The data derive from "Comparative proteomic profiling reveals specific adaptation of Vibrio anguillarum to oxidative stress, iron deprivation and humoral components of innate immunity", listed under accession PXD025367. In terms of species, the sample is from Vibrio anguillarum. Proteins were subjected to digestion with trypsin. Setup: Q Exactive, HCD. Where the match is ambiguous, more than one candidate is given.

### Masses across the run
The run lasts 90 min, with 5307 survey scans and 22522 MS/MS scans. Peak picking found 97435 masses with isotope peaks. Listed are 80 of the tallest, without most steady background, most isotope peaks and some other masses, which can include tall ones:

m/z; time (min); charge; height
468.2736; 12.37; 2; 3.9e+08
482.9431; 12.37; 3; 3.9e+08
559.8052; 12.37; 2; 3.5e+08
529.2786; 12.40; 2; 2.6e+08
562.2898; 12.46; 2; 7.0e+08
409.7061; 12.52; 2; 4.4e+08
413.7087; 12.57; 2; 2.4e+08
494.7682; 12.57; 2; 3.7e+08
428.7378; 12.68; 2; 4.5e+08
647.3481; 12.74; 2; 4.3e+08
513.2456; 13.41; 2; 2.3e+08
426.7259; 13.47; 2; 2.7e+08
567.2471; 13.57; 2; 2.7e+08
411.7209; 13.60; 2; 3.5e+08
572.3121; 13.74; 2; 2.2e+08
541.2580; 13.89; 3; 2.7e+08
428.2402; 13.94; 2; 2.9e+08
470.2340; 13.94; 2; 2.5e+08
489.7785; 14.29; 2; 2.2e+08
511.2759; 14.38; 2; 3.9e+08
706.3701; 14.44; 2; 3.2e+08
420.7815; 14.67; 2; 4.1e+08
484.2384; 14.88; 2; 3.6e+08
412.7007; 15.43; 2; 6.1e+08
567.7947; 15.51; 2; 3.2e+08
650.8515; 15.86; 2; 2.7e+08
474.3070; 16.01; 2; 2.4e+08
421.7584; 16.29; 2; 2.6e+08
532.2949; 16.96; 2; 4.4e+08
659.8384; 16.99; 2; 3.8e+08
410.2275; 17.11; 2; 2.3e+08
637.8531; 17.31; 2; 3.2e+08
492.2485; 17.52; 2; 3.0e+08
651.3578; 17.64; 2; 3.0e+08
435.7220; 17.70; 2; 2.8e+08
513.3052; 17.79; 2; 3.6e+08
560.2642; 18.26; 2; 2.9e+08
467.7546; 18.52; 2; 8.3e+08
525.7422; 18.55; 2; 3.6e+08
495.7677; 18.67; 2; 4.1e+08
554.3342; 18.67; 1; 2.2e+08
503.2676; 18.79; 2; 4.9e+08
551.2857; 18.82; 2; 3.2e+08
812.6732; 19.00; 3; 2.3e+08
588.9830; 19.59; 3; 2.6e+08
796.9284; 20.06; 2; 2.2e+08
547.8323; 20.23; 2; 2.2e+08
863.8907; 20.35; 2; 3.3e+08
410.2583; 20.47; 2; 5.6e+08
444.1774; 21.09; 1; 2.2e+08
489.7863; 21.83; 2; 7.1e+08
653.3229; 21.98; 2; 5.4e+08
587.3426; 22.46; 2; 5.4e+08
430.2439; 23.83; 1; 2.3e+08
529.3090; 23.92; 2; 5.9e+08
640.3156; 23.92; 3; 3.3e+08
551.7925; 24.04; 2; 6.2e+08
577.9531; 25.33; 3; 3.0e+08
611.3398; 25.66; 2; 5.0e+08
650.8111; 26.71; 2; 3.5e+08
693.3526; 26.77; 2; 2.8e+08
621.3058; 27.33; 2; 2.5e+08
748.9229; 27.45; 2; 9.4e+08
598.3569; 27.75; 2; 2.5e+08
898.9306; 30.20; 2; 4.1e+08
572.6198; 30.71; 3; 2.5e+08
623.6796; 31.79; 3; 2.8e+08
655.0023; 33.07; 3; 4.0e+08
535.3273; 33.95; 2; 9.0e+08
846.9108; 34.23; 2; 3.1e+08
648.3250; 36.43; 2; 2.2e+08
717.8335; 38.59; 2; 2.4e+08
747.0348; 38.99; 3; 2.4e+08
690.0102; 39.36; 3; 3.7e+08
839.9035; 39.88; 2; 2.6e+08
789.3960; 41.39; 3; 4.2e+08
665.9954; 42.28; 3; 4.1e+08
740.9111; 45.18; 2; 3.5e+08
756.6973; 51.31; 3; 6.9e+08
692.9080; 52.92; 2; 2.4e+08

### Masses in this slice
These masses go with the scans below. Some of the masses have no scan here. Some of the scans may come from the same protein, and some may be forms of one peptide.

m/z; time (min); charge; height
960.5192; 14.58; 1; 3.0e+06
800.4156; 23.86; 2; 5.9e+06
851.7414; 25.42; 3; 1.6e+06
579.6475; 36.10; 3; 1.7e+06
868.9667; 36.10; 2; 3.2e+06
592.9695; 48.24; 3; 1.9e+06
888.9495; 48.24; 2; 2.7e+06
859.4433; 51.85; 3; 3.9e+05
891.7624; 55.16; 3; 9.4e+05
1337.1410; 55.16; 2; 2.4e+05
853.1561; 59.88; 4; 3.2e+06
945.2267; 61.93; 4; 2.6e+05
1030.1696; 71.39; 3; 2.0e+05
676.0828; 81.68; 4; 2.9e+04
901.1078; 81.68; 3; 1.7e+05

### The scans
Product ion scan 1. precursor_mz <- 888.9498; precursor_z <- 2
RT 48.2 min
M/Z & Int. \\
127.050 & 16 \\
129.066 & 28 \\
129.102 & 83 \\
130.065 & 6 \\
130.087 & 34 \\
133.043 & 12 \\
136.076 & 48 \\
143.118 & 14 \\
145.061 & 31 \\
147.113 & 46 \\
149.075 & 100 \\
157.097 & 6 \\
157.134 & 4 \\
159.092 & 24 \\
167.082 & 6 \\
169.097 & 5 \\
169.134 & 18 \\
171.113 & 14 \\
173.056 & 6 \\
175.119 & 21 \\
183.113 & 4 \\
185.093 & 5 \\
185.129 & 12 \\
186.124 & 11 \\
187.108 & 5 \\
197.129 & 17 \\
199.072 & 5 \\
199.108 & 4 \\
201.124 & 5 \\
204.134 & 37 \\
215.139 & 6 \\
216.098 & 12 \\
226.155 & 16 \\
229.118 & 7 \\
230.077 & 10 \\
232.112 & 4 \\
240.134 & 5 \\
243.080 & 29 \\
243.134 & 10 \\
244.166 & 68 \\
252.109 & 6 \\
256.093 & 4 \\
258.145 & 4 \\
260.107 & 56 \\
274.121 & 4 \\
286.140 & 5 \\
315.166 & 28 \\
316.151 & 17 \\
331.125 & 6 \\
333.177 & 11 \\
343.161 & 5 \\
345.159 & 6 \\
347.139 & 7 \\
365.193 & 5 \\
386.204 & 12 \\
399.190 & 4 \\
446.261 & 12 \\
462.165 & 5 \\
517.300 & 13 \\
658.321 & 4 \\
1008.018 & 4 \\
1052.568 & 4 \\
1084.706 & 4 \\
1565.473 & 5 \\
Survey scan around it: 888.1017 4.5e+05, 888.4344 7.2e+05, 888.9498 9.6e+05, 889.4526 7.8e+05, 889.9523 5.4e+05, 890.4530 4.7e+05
Rank 1: MQSDLVELC[+57.0215]LAALEGK, almost certain, 99%
Ion assignments:
  129.102 y1-H2O
  260.107 b2
  147.113 y1
  204.134 y2
  130.087 y1-NH3
  243.080 b2-NH3
  315.166 y3-H2O
  316.151 y3-NH3
  517.300 y5
  133.043 imm C(cam)
  446.261 y4
  186.124 y2-H2O
  333.177 y3
  347.139 b3
  345.159 internal-C[+57.0215]LA
  331.125 internal-QSD
  462.165 b4
  187.108 y2-NH3
  232.112 a2

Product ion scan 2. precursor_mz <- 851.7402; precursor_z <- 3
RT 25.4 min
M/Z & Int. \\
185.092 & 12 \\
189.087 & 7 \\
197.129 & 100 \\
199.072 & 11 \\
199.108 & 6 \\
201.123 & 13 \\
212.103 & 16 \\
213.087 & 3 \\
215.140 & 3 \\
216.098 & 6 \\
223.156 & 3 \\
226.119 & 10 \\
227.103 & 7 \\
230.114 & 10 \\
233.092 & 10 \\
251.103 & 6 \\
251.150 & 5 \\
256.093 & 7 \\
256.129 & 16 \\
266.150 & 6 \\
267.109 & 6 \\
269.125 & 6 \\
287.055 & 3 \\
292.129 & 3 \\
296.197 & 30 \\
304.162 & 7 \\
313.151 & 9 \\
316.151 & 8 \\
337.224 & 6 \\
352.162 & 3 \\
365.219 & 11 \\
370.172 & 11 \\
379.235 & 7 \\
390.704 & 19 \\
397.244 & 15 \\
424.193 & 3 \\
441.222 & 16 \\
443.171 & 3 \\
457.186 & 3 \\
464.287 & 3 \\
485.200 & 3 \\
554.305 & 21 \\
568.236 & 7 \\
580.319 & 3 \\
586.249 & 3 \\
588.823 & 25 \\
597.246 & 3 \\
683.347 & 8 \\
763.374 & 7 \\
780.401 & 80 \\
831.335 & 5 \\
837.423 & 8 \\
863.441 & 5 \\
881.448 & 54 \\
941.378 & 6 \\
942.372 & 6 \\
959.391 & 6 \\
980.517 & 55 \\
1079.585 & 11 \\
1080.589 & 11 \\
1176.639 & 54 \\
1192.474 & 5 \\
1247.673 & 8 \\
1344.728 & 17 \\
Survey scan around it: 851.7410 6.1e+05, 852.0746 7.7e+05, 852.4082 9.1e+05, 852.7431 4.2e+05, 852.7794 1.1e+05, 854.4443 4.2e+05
Rank 1: DTGPNTGGMGAYSPAPVVTPEIHER, almost certain, 99%
Ion assignments:
  197.129 internal-PV
  780.401 y6
  980.517 y8
  1176.639 y10
  881.448 y7
  296.197 internal-PVV
  588.823 y10++
  554.305 y4
  390.704 y6++
  1344.728 y12
  212.103 internal-PN
  441.222 y3
  256.129 internal-TGP
  397.244 internal-PVVT
  201.123 internal-VT
  185.092 internal-SP
  1080.589 y9 iso1
  199.072 b2-H2O
  1079.585 y9
  365.219 internal-PAPV
  370.172 internal-TGPN
  233.092 internal-YS-H2O
  313.151 internal-PNT
  683.347 y5
  1247.673 y11
  189.087 a2
  227.103 internal-PE
  763.374 y6-NH3
  304.162 y2
  256.093 b3-H2O
  568.236 b6-H2O
  199.108 internal-TP
  267.109 internal-HE
  959.391 b11
  251.103 internal-YS
  942.372 b11-NH3
  269.125 internal-GPN
  941.378 b11-H2O
  216.098 internal-NT
  266.150 internal-PAP
  251.150 internal-IH
  831.335 b9
  863.441 y7-H2O
  424.193 y3-NH3
  586.249 b6
  485.200 b5
  464.287 internal-PAPVV
  223.156 internal-IH-CO
  292.129 internal-GAY

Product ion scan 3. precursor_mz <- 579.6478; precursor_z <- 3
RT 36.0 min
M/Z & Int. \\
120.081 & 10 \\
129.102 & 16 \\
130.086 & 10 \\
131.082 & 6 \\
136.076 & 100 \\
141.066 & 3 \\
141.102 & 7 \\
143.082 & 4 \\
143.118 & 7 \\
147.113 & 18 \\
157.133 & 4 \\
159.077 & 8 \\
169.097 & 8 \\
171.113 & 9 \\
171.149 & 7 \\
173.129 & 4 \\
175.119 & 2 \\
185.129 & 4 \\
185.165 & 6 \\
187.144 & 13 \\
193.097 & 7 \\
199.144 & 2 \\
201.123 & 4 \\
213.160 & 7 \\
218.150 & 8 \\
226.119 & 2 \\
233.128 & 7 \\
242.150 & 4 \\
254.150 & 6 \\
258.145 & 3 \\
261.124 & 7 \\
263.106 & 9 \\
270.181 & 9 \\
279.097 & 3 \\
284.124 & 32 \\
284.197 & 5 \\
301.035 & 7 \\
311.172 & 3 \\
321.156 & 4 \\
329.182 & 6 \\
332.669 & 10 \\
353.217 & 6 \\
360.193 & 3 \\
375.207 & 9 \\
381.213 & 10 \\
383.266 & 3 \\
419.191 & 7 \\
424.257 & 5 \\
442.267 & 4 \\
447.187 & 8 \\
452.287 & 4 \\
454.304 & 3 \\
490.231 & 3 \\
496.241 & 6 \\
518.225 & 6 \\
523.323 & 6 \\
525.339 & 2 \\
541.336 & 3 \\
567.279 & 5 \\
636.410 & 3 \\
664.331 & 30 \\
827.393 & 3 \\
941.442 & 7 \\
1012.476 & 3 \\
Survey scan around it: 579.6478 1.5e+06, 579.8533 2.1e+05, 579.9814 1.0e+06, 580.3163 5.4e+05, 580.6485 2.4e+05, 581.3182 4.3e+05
Rank 1: ASIGIVLAAGGYPADYAK, almost certain, 99%
Ion assignments:
  136.076 imm Y
  284.124 internal-PAD
  664.331 y6
  147.113 y1
  129.102 y1-H2O
  381.213 y3
  332.669 y6++
  130.086 y1-NH3
  171.113 internal-IG
  270.181 internal-GIV
  447.187 internal-YPAD
  169.097 internal-PA
  159.077 b2
  218.150 y2
  261.124 internal-YP
  143.118 internal-IG-CO
  233.128 internal-YP-CO
  141.102 internal-PA-CO
  213.160 internal-IV
  941.442 y9
  518.225 internal-PADYA
  185.165 internal-IV-CO
  254.150 b3-H2O
  496.241 y4
  131.082 a2
  329.182 b4
  523.323 b6-H2O
  567.279 y5
  284.197 internal-IGI
  424.257 b5-H2O
  201.123 y2-NH3
  157.133 internal-LA-CO
  185.129 internal-LA
  442.267 b5
  143.082 internal-AA
  141.066 b2-H2O
  1012.476 y10
  541.336 b6
  258.145 internal-SIG
  383.266 internal-IGIV
  311.172 b4-H2O
  827.393 y7
  279.097 internal-DY
  636.410 b7-H2O

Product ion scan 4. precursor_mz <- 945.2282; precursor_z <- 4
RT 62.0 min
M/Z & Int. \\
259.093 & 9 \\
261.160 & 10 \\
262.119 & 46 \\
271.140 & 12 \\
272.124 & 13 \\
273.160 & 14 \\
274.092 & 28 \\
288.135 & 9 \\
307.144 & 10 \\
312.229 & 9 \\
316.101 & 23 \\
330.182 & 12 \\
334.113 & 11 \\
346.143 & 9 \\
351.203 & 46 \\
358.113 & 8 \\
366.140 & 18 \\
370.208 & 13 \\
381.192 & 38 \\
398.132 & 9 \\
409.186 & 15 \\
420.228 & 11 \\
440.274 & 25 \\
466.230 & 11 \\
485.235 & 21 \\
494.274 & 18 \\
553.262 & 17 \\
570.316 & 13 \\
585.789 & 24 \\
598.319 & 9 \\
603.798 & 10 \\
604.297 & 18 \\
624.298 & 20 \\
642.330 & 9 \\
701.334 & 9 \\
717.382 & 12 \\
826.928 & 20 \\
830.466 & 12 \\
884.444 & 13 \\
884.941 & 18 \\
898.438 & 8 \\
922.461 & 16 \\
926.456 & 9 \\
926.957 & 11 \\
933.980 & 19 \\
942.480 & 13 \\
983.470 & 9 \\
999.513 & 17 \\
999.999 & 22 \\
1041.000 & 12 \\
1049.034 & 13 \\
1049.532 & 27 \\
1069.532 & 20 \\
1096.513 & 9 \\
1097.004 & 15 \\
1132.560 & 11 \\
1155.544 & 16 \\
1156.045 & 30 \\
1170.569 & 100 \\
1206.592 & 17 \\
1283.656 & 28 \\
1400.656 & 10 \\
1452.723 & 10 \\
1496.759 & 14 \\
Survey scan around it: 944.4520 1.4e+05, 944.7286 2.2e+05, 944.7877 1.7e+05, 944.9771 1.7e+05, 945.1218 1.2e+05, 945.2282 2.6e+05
Rank 1: VVIEEFLDGEEASFIVMVDGVNVLPMATSQDHKR picked at isotope +3, highly likely, 90%
Ion assignments:
  1170.569 y10
  1283.656 y11
  1049.532 y19++ iso1
  440.274 y3
  585.789 y10++
  826.928 y15++
  933.980 y17++
  884.941 y16++ iso1
  1496.759 y13
  1049.034 y19++
  370.208 internal-GVNV
  942.480 y8
  884.444 y16++
  570.316 b5
  272.124 internal-VDG
  717.382 b6
  271.140 internal-GVN
  830.466 b7
  1400.656 b13-H2O
  642.330 y11++
  346.143 internal-MVD
  312.229 b3

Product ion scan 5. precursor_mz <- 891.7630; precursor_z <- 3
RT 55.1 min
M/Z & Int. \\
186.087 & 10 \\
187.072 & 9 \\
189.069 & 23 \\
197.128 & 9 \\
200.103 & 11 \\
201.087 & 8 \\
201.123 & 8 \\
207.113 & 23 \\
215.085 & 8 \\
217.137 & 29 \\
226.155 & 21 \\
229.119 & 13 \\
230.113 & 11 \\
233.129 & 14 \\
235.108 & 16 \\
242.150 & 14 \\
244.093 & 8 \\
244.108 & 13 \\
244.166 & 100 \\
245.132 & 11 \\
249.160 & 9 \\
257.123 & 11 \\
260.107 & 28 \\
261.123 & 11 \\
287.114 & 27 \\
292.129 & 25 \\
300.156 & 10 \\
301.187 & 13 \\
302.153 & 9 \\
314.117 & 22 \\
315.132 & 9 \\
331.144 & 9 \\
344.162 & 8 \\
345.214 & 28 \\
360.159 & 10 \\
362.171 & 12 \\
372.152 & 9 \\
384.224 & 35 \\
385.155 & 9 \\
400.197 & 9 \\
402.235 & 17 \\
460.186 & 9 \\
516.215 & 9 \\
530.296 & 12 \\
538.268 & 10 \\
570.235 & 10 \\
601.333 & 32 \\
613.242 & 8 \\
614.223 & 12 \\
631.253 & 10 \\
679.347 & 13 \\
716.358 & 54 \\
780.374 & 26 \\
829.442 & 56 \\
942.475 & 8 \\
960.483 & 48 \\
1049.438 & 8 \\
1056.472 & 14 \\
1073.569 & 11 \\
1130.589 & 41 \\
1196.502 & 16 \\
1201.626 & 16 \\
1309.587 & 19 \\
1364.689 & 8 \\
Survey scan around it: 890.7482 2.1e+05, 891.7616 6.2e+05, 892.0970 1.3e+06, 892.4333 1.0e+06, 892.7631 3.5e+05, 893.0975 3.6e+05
Rank 1: GMAAEGNPYTGFLYAGLMIDAQGTPK, almost certain, 99%
Ion assignments:
  244.166 y2
  829.442 y8
  716.358 y7
  960.483 y9
  1130.589 y11
  384.224 y4-H2O
  601.333 y6
  217.137 internal-LM-CO
  345.214 y3
  260.107 b3
  292.129 internal-YAG
  189.069 b2
  207.113 internal-YA-CO
  226.155 y2-H2O
  1309.587 b13
  402.235 y4
  1196.502 b12
  235.108 internal-YA
  1201.626 y12
  233.129 internal-PY-CO
  242.150 internal-AGL
  229.119 internal-ID
  679.347 internal-PYTGFL
  362.171 internal-PYT
  614.223 b7-NH3
  530.296 y5
  200.103 internal-AQ
  245.132 internal-LM
  1073.569 y10
  257.123 internal-AQG
  261.123 internal-PY
  360.159 internal-MID
  186.087 internal-QG
  631.253 b7
  300.156 internal-IDA
  331.144 b4
  372.152 internal-AEGN
  460.186 b5
  302.153 internal-GLM
  315.132 internal-DAQ
  187.072 internal-EG
  201.123 internal-ID-CO
  942.475 y9-H2O
  1364.689 y13
  1049.438 b11
  201.087 internal-AE
  344.162 internal-PYT-H2O
  613.242 b7-H2O

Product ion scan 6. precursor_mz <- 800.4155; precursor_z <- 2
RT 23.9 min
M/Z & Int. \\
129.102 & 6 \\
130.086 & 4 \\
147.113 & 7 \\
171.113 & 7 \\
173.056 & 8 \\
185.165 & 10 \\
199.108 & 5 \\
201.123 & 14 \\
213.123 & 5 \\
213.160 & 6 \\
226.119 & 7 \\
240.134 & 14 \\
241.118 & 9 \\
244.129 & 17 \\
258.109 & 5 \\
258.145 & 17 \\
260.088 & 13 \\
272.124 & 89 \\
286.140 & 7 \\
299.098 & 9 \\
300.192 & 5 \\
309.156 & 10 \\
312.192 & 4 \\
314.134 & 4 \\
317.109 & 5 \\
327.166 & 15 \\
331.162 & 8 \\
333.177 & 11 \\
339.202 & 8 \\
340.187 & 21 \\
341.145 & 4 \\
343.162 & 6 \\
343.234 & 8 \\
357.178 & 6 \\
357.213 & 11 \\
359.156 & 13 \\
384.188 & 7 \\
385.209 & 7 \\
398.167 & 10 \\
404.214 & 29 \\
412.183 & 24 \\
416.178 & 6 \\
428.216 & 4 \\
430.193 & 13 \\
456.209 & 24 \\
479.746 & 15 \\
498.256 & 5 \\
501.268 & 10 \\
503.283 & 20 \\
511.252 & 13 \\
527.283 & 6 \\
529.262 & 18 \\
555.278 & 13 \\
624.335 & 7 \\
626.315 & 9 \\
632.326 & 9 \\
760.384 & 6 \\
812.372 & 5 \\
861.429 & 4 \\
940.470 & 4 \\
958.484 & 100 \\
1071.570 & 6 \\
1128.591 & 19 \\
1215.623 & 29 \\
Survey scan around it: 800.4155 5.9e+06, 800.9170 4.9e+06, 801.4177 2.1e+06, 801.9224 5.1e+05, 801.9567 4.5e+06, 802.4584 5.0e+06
Rank 1: GDVISGLPTQEVAGEK, almost certain, 99%
Ion assignments:
  958.484 y9
  272.124 b3
  404.214 y4
  1215.623 y12
  456.209 internal-PTQE
  503.283 y5
  1128.591 y11
  529.262 b6
  244.129 a3
  258.145 y2-H2O
  479.746 y9++
  327.166 internal-PTQ
  201.123 internal-IS
  511.252 b6-H2O
  555.278 internal-PTQEV
  359.156 internal-TQE
  357.213 a4
  333.177 y3
  185.165 internal-VI-CO
  309.156 internal-PTQ-H2O
  501.268 a6
  632.326 y6
  626.315 internal-PTQEVA
  173.056 b2
  385.209 b4
  171.113 internal-GL
  624.335 b7-H2O
  147.113 y1
  1071.570 y10
  357.178 internal-QEV
  129.102 y1-H2O
  213.160 internal-VI
  760.384 y7
  527.283 y10-H2O++
  258.109 internal-QE
  199.108 internal-PT
  300.192 internal-VIS
  940.470 y9-H2O
  428.216 internal-QEVA
  861.429 y8
  130.086 y1-NH3
  341.145 internal-TQE-H2O
  312.192 internal-LPT

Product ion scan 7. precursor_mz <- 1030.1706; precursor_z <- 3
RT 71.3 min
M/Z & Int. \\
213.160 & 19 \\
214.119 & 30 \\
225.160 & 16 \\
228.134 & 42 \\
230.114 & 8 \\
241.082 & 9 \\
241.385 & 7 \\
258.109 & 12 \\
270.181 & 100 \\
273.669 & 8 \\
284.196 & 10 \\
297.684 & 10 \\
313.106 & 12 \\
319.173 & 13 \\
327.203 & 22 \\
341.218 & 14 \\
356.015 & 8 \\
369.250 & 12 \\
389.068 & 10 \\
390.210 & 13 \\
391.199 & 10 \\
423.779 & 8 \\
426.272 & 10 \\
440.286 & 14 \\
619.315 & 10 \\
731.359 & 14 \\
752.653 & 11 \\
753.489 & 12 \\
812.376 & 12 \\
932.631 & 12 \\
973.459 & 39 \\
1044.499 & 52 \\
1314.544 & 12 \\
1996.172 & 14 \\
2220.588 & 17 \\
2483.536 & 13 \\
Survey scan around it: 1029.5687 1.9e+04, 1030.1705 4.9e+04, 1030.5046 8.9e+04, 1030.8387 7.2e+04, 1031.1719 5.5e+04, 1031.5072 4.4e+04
Rank 1: GVIVAMTLQEAEDAIQDM[+15.9949]LAGNAFGHAGSR, about even, 55%; GVIVAM[+15.9949]TLQEAEDAIQDMLAGNAFGHAGSR, less likely, 35%
Ion assignments under the best match:
  270.181 b3
  1044.499 y11
  973.459 y10
  213.160 internal-VI
  440.286 b5
  731.359 y7
  319.173 y3
  390.210 y4
  369.250 b4
  258.109 internal-QE
  284.196 internal-IVA
  230.114 internal-QE-CO

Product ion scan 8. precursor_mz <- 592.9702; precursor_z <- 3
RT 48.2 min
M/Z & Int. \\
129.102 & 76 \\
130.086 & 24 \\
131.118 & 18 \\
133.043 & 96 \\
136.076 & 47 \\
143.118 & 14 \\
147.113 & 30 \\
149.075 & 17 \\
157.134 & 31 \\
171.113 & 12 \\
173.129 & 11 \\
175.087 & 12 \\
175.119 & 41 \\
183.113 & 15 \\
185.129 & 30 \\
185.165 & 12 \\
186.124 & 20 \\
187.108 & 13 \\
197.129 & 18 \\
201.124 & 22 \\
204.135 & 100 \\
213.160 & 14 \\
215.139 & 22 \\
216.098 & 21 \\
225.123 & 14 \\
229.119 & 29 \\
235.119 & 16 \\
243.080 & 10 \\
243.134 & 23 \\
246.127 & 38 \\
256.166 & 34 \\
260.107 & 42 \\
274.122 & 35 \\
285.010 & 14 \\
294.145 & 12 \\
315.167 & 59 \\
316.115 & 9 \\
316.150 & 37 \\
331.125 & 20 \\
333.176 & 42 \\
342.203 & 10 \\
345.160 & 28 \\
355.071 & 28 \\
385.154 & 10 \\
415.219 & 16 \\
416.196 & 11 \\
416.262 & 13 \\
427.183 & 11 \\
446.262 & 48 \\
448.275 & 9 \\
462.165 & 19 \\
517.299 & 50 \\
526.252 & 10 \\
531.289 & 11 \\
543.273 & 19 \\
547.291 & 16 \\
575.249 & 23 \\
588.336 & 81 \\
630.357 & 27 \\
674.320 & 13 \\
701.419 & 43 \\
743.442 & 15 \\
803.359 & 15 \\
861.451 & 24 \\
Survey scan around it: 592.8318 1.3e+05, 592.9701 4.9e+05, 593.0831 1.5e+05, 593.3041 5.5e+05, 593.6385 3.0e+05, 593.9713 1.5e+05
Same neutral mass as scan 1, in a different charge state and at about the same time. The peaks in common include that scan's b2, b4, y1, y2, y3, y4 and y5.
Rank 1: MQSDLVELC[+57.0215]LAALEGK, almost certain, 99%
Ion assignments:
  204.135 y2
  133.043 imm C(cam)
  588.336 y6
  129.102 y1-H2O
  315.167 y3-H2O
  517.299 y5
  446.262 y4
  701.419 y7
  333.176 y3
  260.107 b2
  246.127 internal-LC[+57.0215]-CO
  316.150 y3-NH3
  274.122 internal-LC[+57.0215]
  256.166 internal-LAA
  157.134 internal-LA-CO
  185.129 internal-LA
  147.113 y1
  229.119 internal-DL
  345.160 internal-C[+57.0215]LA
  130.086 y1-NH3
  861.451 y8
  575.249 b5
  243.134 internal-EL
  215.139 internal-EL-CO
  201.124 internal-DL-CO
  216.098 internal-QS
  186.124 y2-H2O
  331.125 internal-QSD
  462.165 b4
  415.219 internal-SDLV
  803.359 b7
  225.123 internal-EL-H2O
  213.160 internal-LV
  674.320 b6
  187.108 y2-NH3
  185.165 internal-LV-CO
  416.196 internal-C[+57.0215]LAA
  342.203 internal-LVE
  243.080 b2-NH3

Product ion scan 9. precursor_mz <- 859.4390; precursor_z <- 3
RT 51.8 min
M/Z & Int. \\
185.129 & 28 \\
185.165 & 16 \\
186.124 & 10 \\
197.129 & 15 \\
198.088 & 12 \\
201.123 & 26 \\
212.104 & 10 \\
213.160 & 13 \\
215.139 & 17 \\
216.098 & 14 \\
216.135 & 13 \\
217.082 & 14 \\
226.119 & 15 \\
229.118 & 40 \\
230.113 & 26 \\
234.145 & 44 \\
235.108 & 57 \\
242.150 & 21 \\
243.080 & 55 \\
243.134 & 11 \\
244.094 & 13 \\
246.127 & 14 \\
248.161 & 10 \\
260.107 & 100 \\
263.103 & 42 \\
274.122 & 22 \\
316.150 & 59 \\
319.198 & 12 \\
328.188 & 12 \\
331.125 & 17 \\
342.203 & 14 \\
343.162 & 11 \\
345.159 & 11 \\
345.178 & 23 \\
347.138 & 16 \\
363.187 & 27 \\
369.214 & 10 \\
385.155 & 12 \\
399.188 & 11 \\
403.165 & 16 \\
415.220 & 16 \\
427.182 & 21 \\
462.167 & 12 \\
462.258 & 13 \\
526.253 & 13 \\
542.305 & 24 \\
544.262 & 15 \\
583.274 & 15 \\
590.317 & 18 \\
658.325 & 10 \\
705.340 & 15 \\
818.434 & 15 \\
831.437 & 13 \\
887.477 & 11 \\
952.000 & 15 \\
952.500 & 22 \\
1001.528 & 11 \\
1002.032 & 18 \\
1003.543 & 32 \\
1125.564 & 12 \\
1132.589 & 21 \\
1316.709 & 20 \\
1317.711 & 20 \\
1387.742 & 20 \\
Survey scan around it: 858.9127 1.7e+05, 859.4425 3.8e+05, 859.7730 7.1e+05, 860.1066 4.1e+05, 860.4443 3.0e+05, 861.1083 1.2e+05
Relative to scan 8, the neutral mass is about 799.41 Da heavier. Shared peaks include scan 8's b2 and b4. Shifted by that mass: that scan's y2 to 1003.543 (y9 here), y3 to 1132.589 (y10 here), y5 to 1316.709 (y12 here), y6 to 1387.742 (y13 here).
Rank 1: MQSDLVELC[+57.0215]LAALEGKLDQVESK, almost certain, 99%
Ion assignments:
  260.107 b2
  316.150 internal-SDL
  243.080 b2-NH3
  234.145 y2
  1003.543 y9
  363.187 y3
  345.178 y3-H2O
  952.500 y17++ iso1
  1132.589 y10
  1387.742 y13
  1317.711 y12 iso1
  1316.709 y12
  590.317 y5
  1002.032 y18++ iso1
  331.125 internal-QSD
  403.165 internal-ELC[+57.0215]
  347.138 b3
  415.220 internal-SDLV
  705.340 y6
  818.434 y7
  952.000 y17++
  342.203 internal-LVE
  216.135 y2-H2O
  462.258 y4
  328.188 internal-DLV
  385.155 internal-ELC[+57.0215]-H2O
  462.167 b4
  345.159 internal-C[+57.0215]LA
  343.162 internal-DQV
  887.477 y16++
  1001.528 y18++

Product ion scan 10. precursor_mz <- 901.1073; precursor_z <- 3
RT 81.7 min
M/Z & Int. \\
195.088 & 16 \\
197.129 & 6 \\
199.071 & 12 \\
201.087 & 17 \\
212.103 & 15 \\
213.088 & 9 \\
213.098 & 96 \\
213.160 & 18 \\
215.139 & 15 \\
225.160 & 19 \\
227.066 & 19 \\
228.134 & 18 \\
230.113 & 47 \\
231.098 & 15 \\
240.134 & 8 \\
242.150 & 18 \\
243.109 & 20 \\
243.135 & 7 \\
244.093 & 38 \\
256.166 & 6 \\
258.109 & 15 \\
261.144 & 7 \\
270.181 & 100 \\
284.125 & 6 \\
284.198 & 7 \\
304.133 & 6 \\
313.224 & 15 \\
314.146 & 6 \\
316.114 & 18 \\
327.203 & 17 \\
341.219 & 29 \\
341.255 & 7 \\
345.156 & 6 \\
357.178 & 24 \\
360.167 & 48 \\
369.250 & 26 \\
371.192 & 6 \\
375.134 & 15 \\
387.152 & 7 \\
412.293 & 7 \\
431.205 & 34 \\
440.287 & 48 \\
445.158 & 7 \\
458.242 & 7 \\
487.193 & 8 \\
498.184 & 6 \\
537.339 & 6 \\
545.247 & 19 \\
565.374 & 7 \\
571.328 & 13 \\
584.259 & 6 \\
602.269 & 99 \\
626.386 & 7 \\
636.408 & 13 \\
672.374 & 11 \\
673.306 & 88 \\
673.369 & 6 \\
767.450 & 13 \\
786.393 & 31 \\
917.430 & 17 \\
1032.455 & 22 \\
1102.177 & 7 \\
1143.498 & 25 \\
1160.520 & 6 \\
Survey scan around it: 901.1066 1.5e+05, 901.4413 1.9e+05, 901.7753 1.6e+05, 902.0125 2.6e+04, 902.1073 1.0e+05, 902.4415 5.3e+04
Rank 1: GVIVAMTLQEAEDAIQDMLAGNAFGH, almost certain, 99%
Ion assignments:
  270.181 b3
  602.269 y6
  213.098 y2
  673.306 y7
  360.167 y3
  440.287 b5
  230.113 internal-QE-CO
  244.093 internal-QD
  431.205 y4
  786.393 y8
  369.250 b4
  1143.498 y11-NH3
  357.178 internal-IQD
  1032.455 y10
  243.109 internal-AGN
  545.247 y5
  242.150 internal-LQ
  316.114 internal-AED
  213.160 internal-VI
  201.087 internal-EA
  917.430 y9
  195.088 y2-H2O
  215.139 internal-TL
  375.134 internal-QDM
  258.109 internal-QE
  571.328 b6
  767.450 b8-H2O
  672.374 b7
  387.152 internal-AEDA
  412.293 a5
  284.198 internal-IVA
  341.255 a4
  445.158 internal-EAED
  1160.520 y11
  314.146 internal-AGNA
  304.133 internal-AMT
  371.192 internal-LQE
  197.129 internal-TL-H2O

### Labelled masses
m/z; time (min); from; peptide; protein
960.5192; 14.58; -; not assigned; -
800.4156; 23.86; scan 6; GDVISGLPTQEVAGEK; purD
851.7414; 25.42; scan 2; DTGPNTGGMGAYSPAPVVTPEIHER; purD
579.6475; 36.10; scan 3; ASIGIVLAAGGYPADYAK; purD
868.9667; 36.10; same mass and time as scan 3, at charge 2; ASIGIVLAAGGYPADYAK; purD
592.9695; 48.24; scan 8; MQSDLVELC[+57.0215]LAALEGK; purD
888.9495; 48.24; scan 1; MQSDLVELC[+57.0215]LAALEGK; purD
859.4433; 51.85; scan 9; MQSDLVELC[+57.0215]LAALEGKLDQVESK; purD
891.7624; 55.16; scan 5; GMAAEGNPYTGFLYAGLMIDAQGTPK; purD
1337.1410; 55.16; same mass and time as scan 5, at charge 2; GMAAEGNPYTGFLYAGLMIDAQGTPK; purD
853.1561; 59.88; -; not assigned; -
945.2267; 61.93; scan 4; VVIEEFLDGEEASFIVMVDGVNVLPMATSQDHKR picked at isotope +3; purD
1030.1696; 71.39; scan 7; GVIVAMTLQEAEDAIQDM[+15.9949]LAGNAFGHAGSR (site uncertain); purD
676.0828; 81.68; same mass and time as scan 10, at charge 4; GVIVAMTLQEAEDAIQDMLAGNAFGH; purD
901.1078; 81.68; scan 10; GVIVAMTLQEAEDAIQDMLAGNAFGH; purD

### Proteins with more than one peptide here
- Scans 1, 2, 3, 4, 5, 6, 7, 8, 9 and 10: 9 peptides of Phosphoribosylamine--glycine ligase (purD, A0AAW4ART4). These scans cover residues 154-217, 222-246, 258-283, 303-325 and 330-363 of its 431 residues.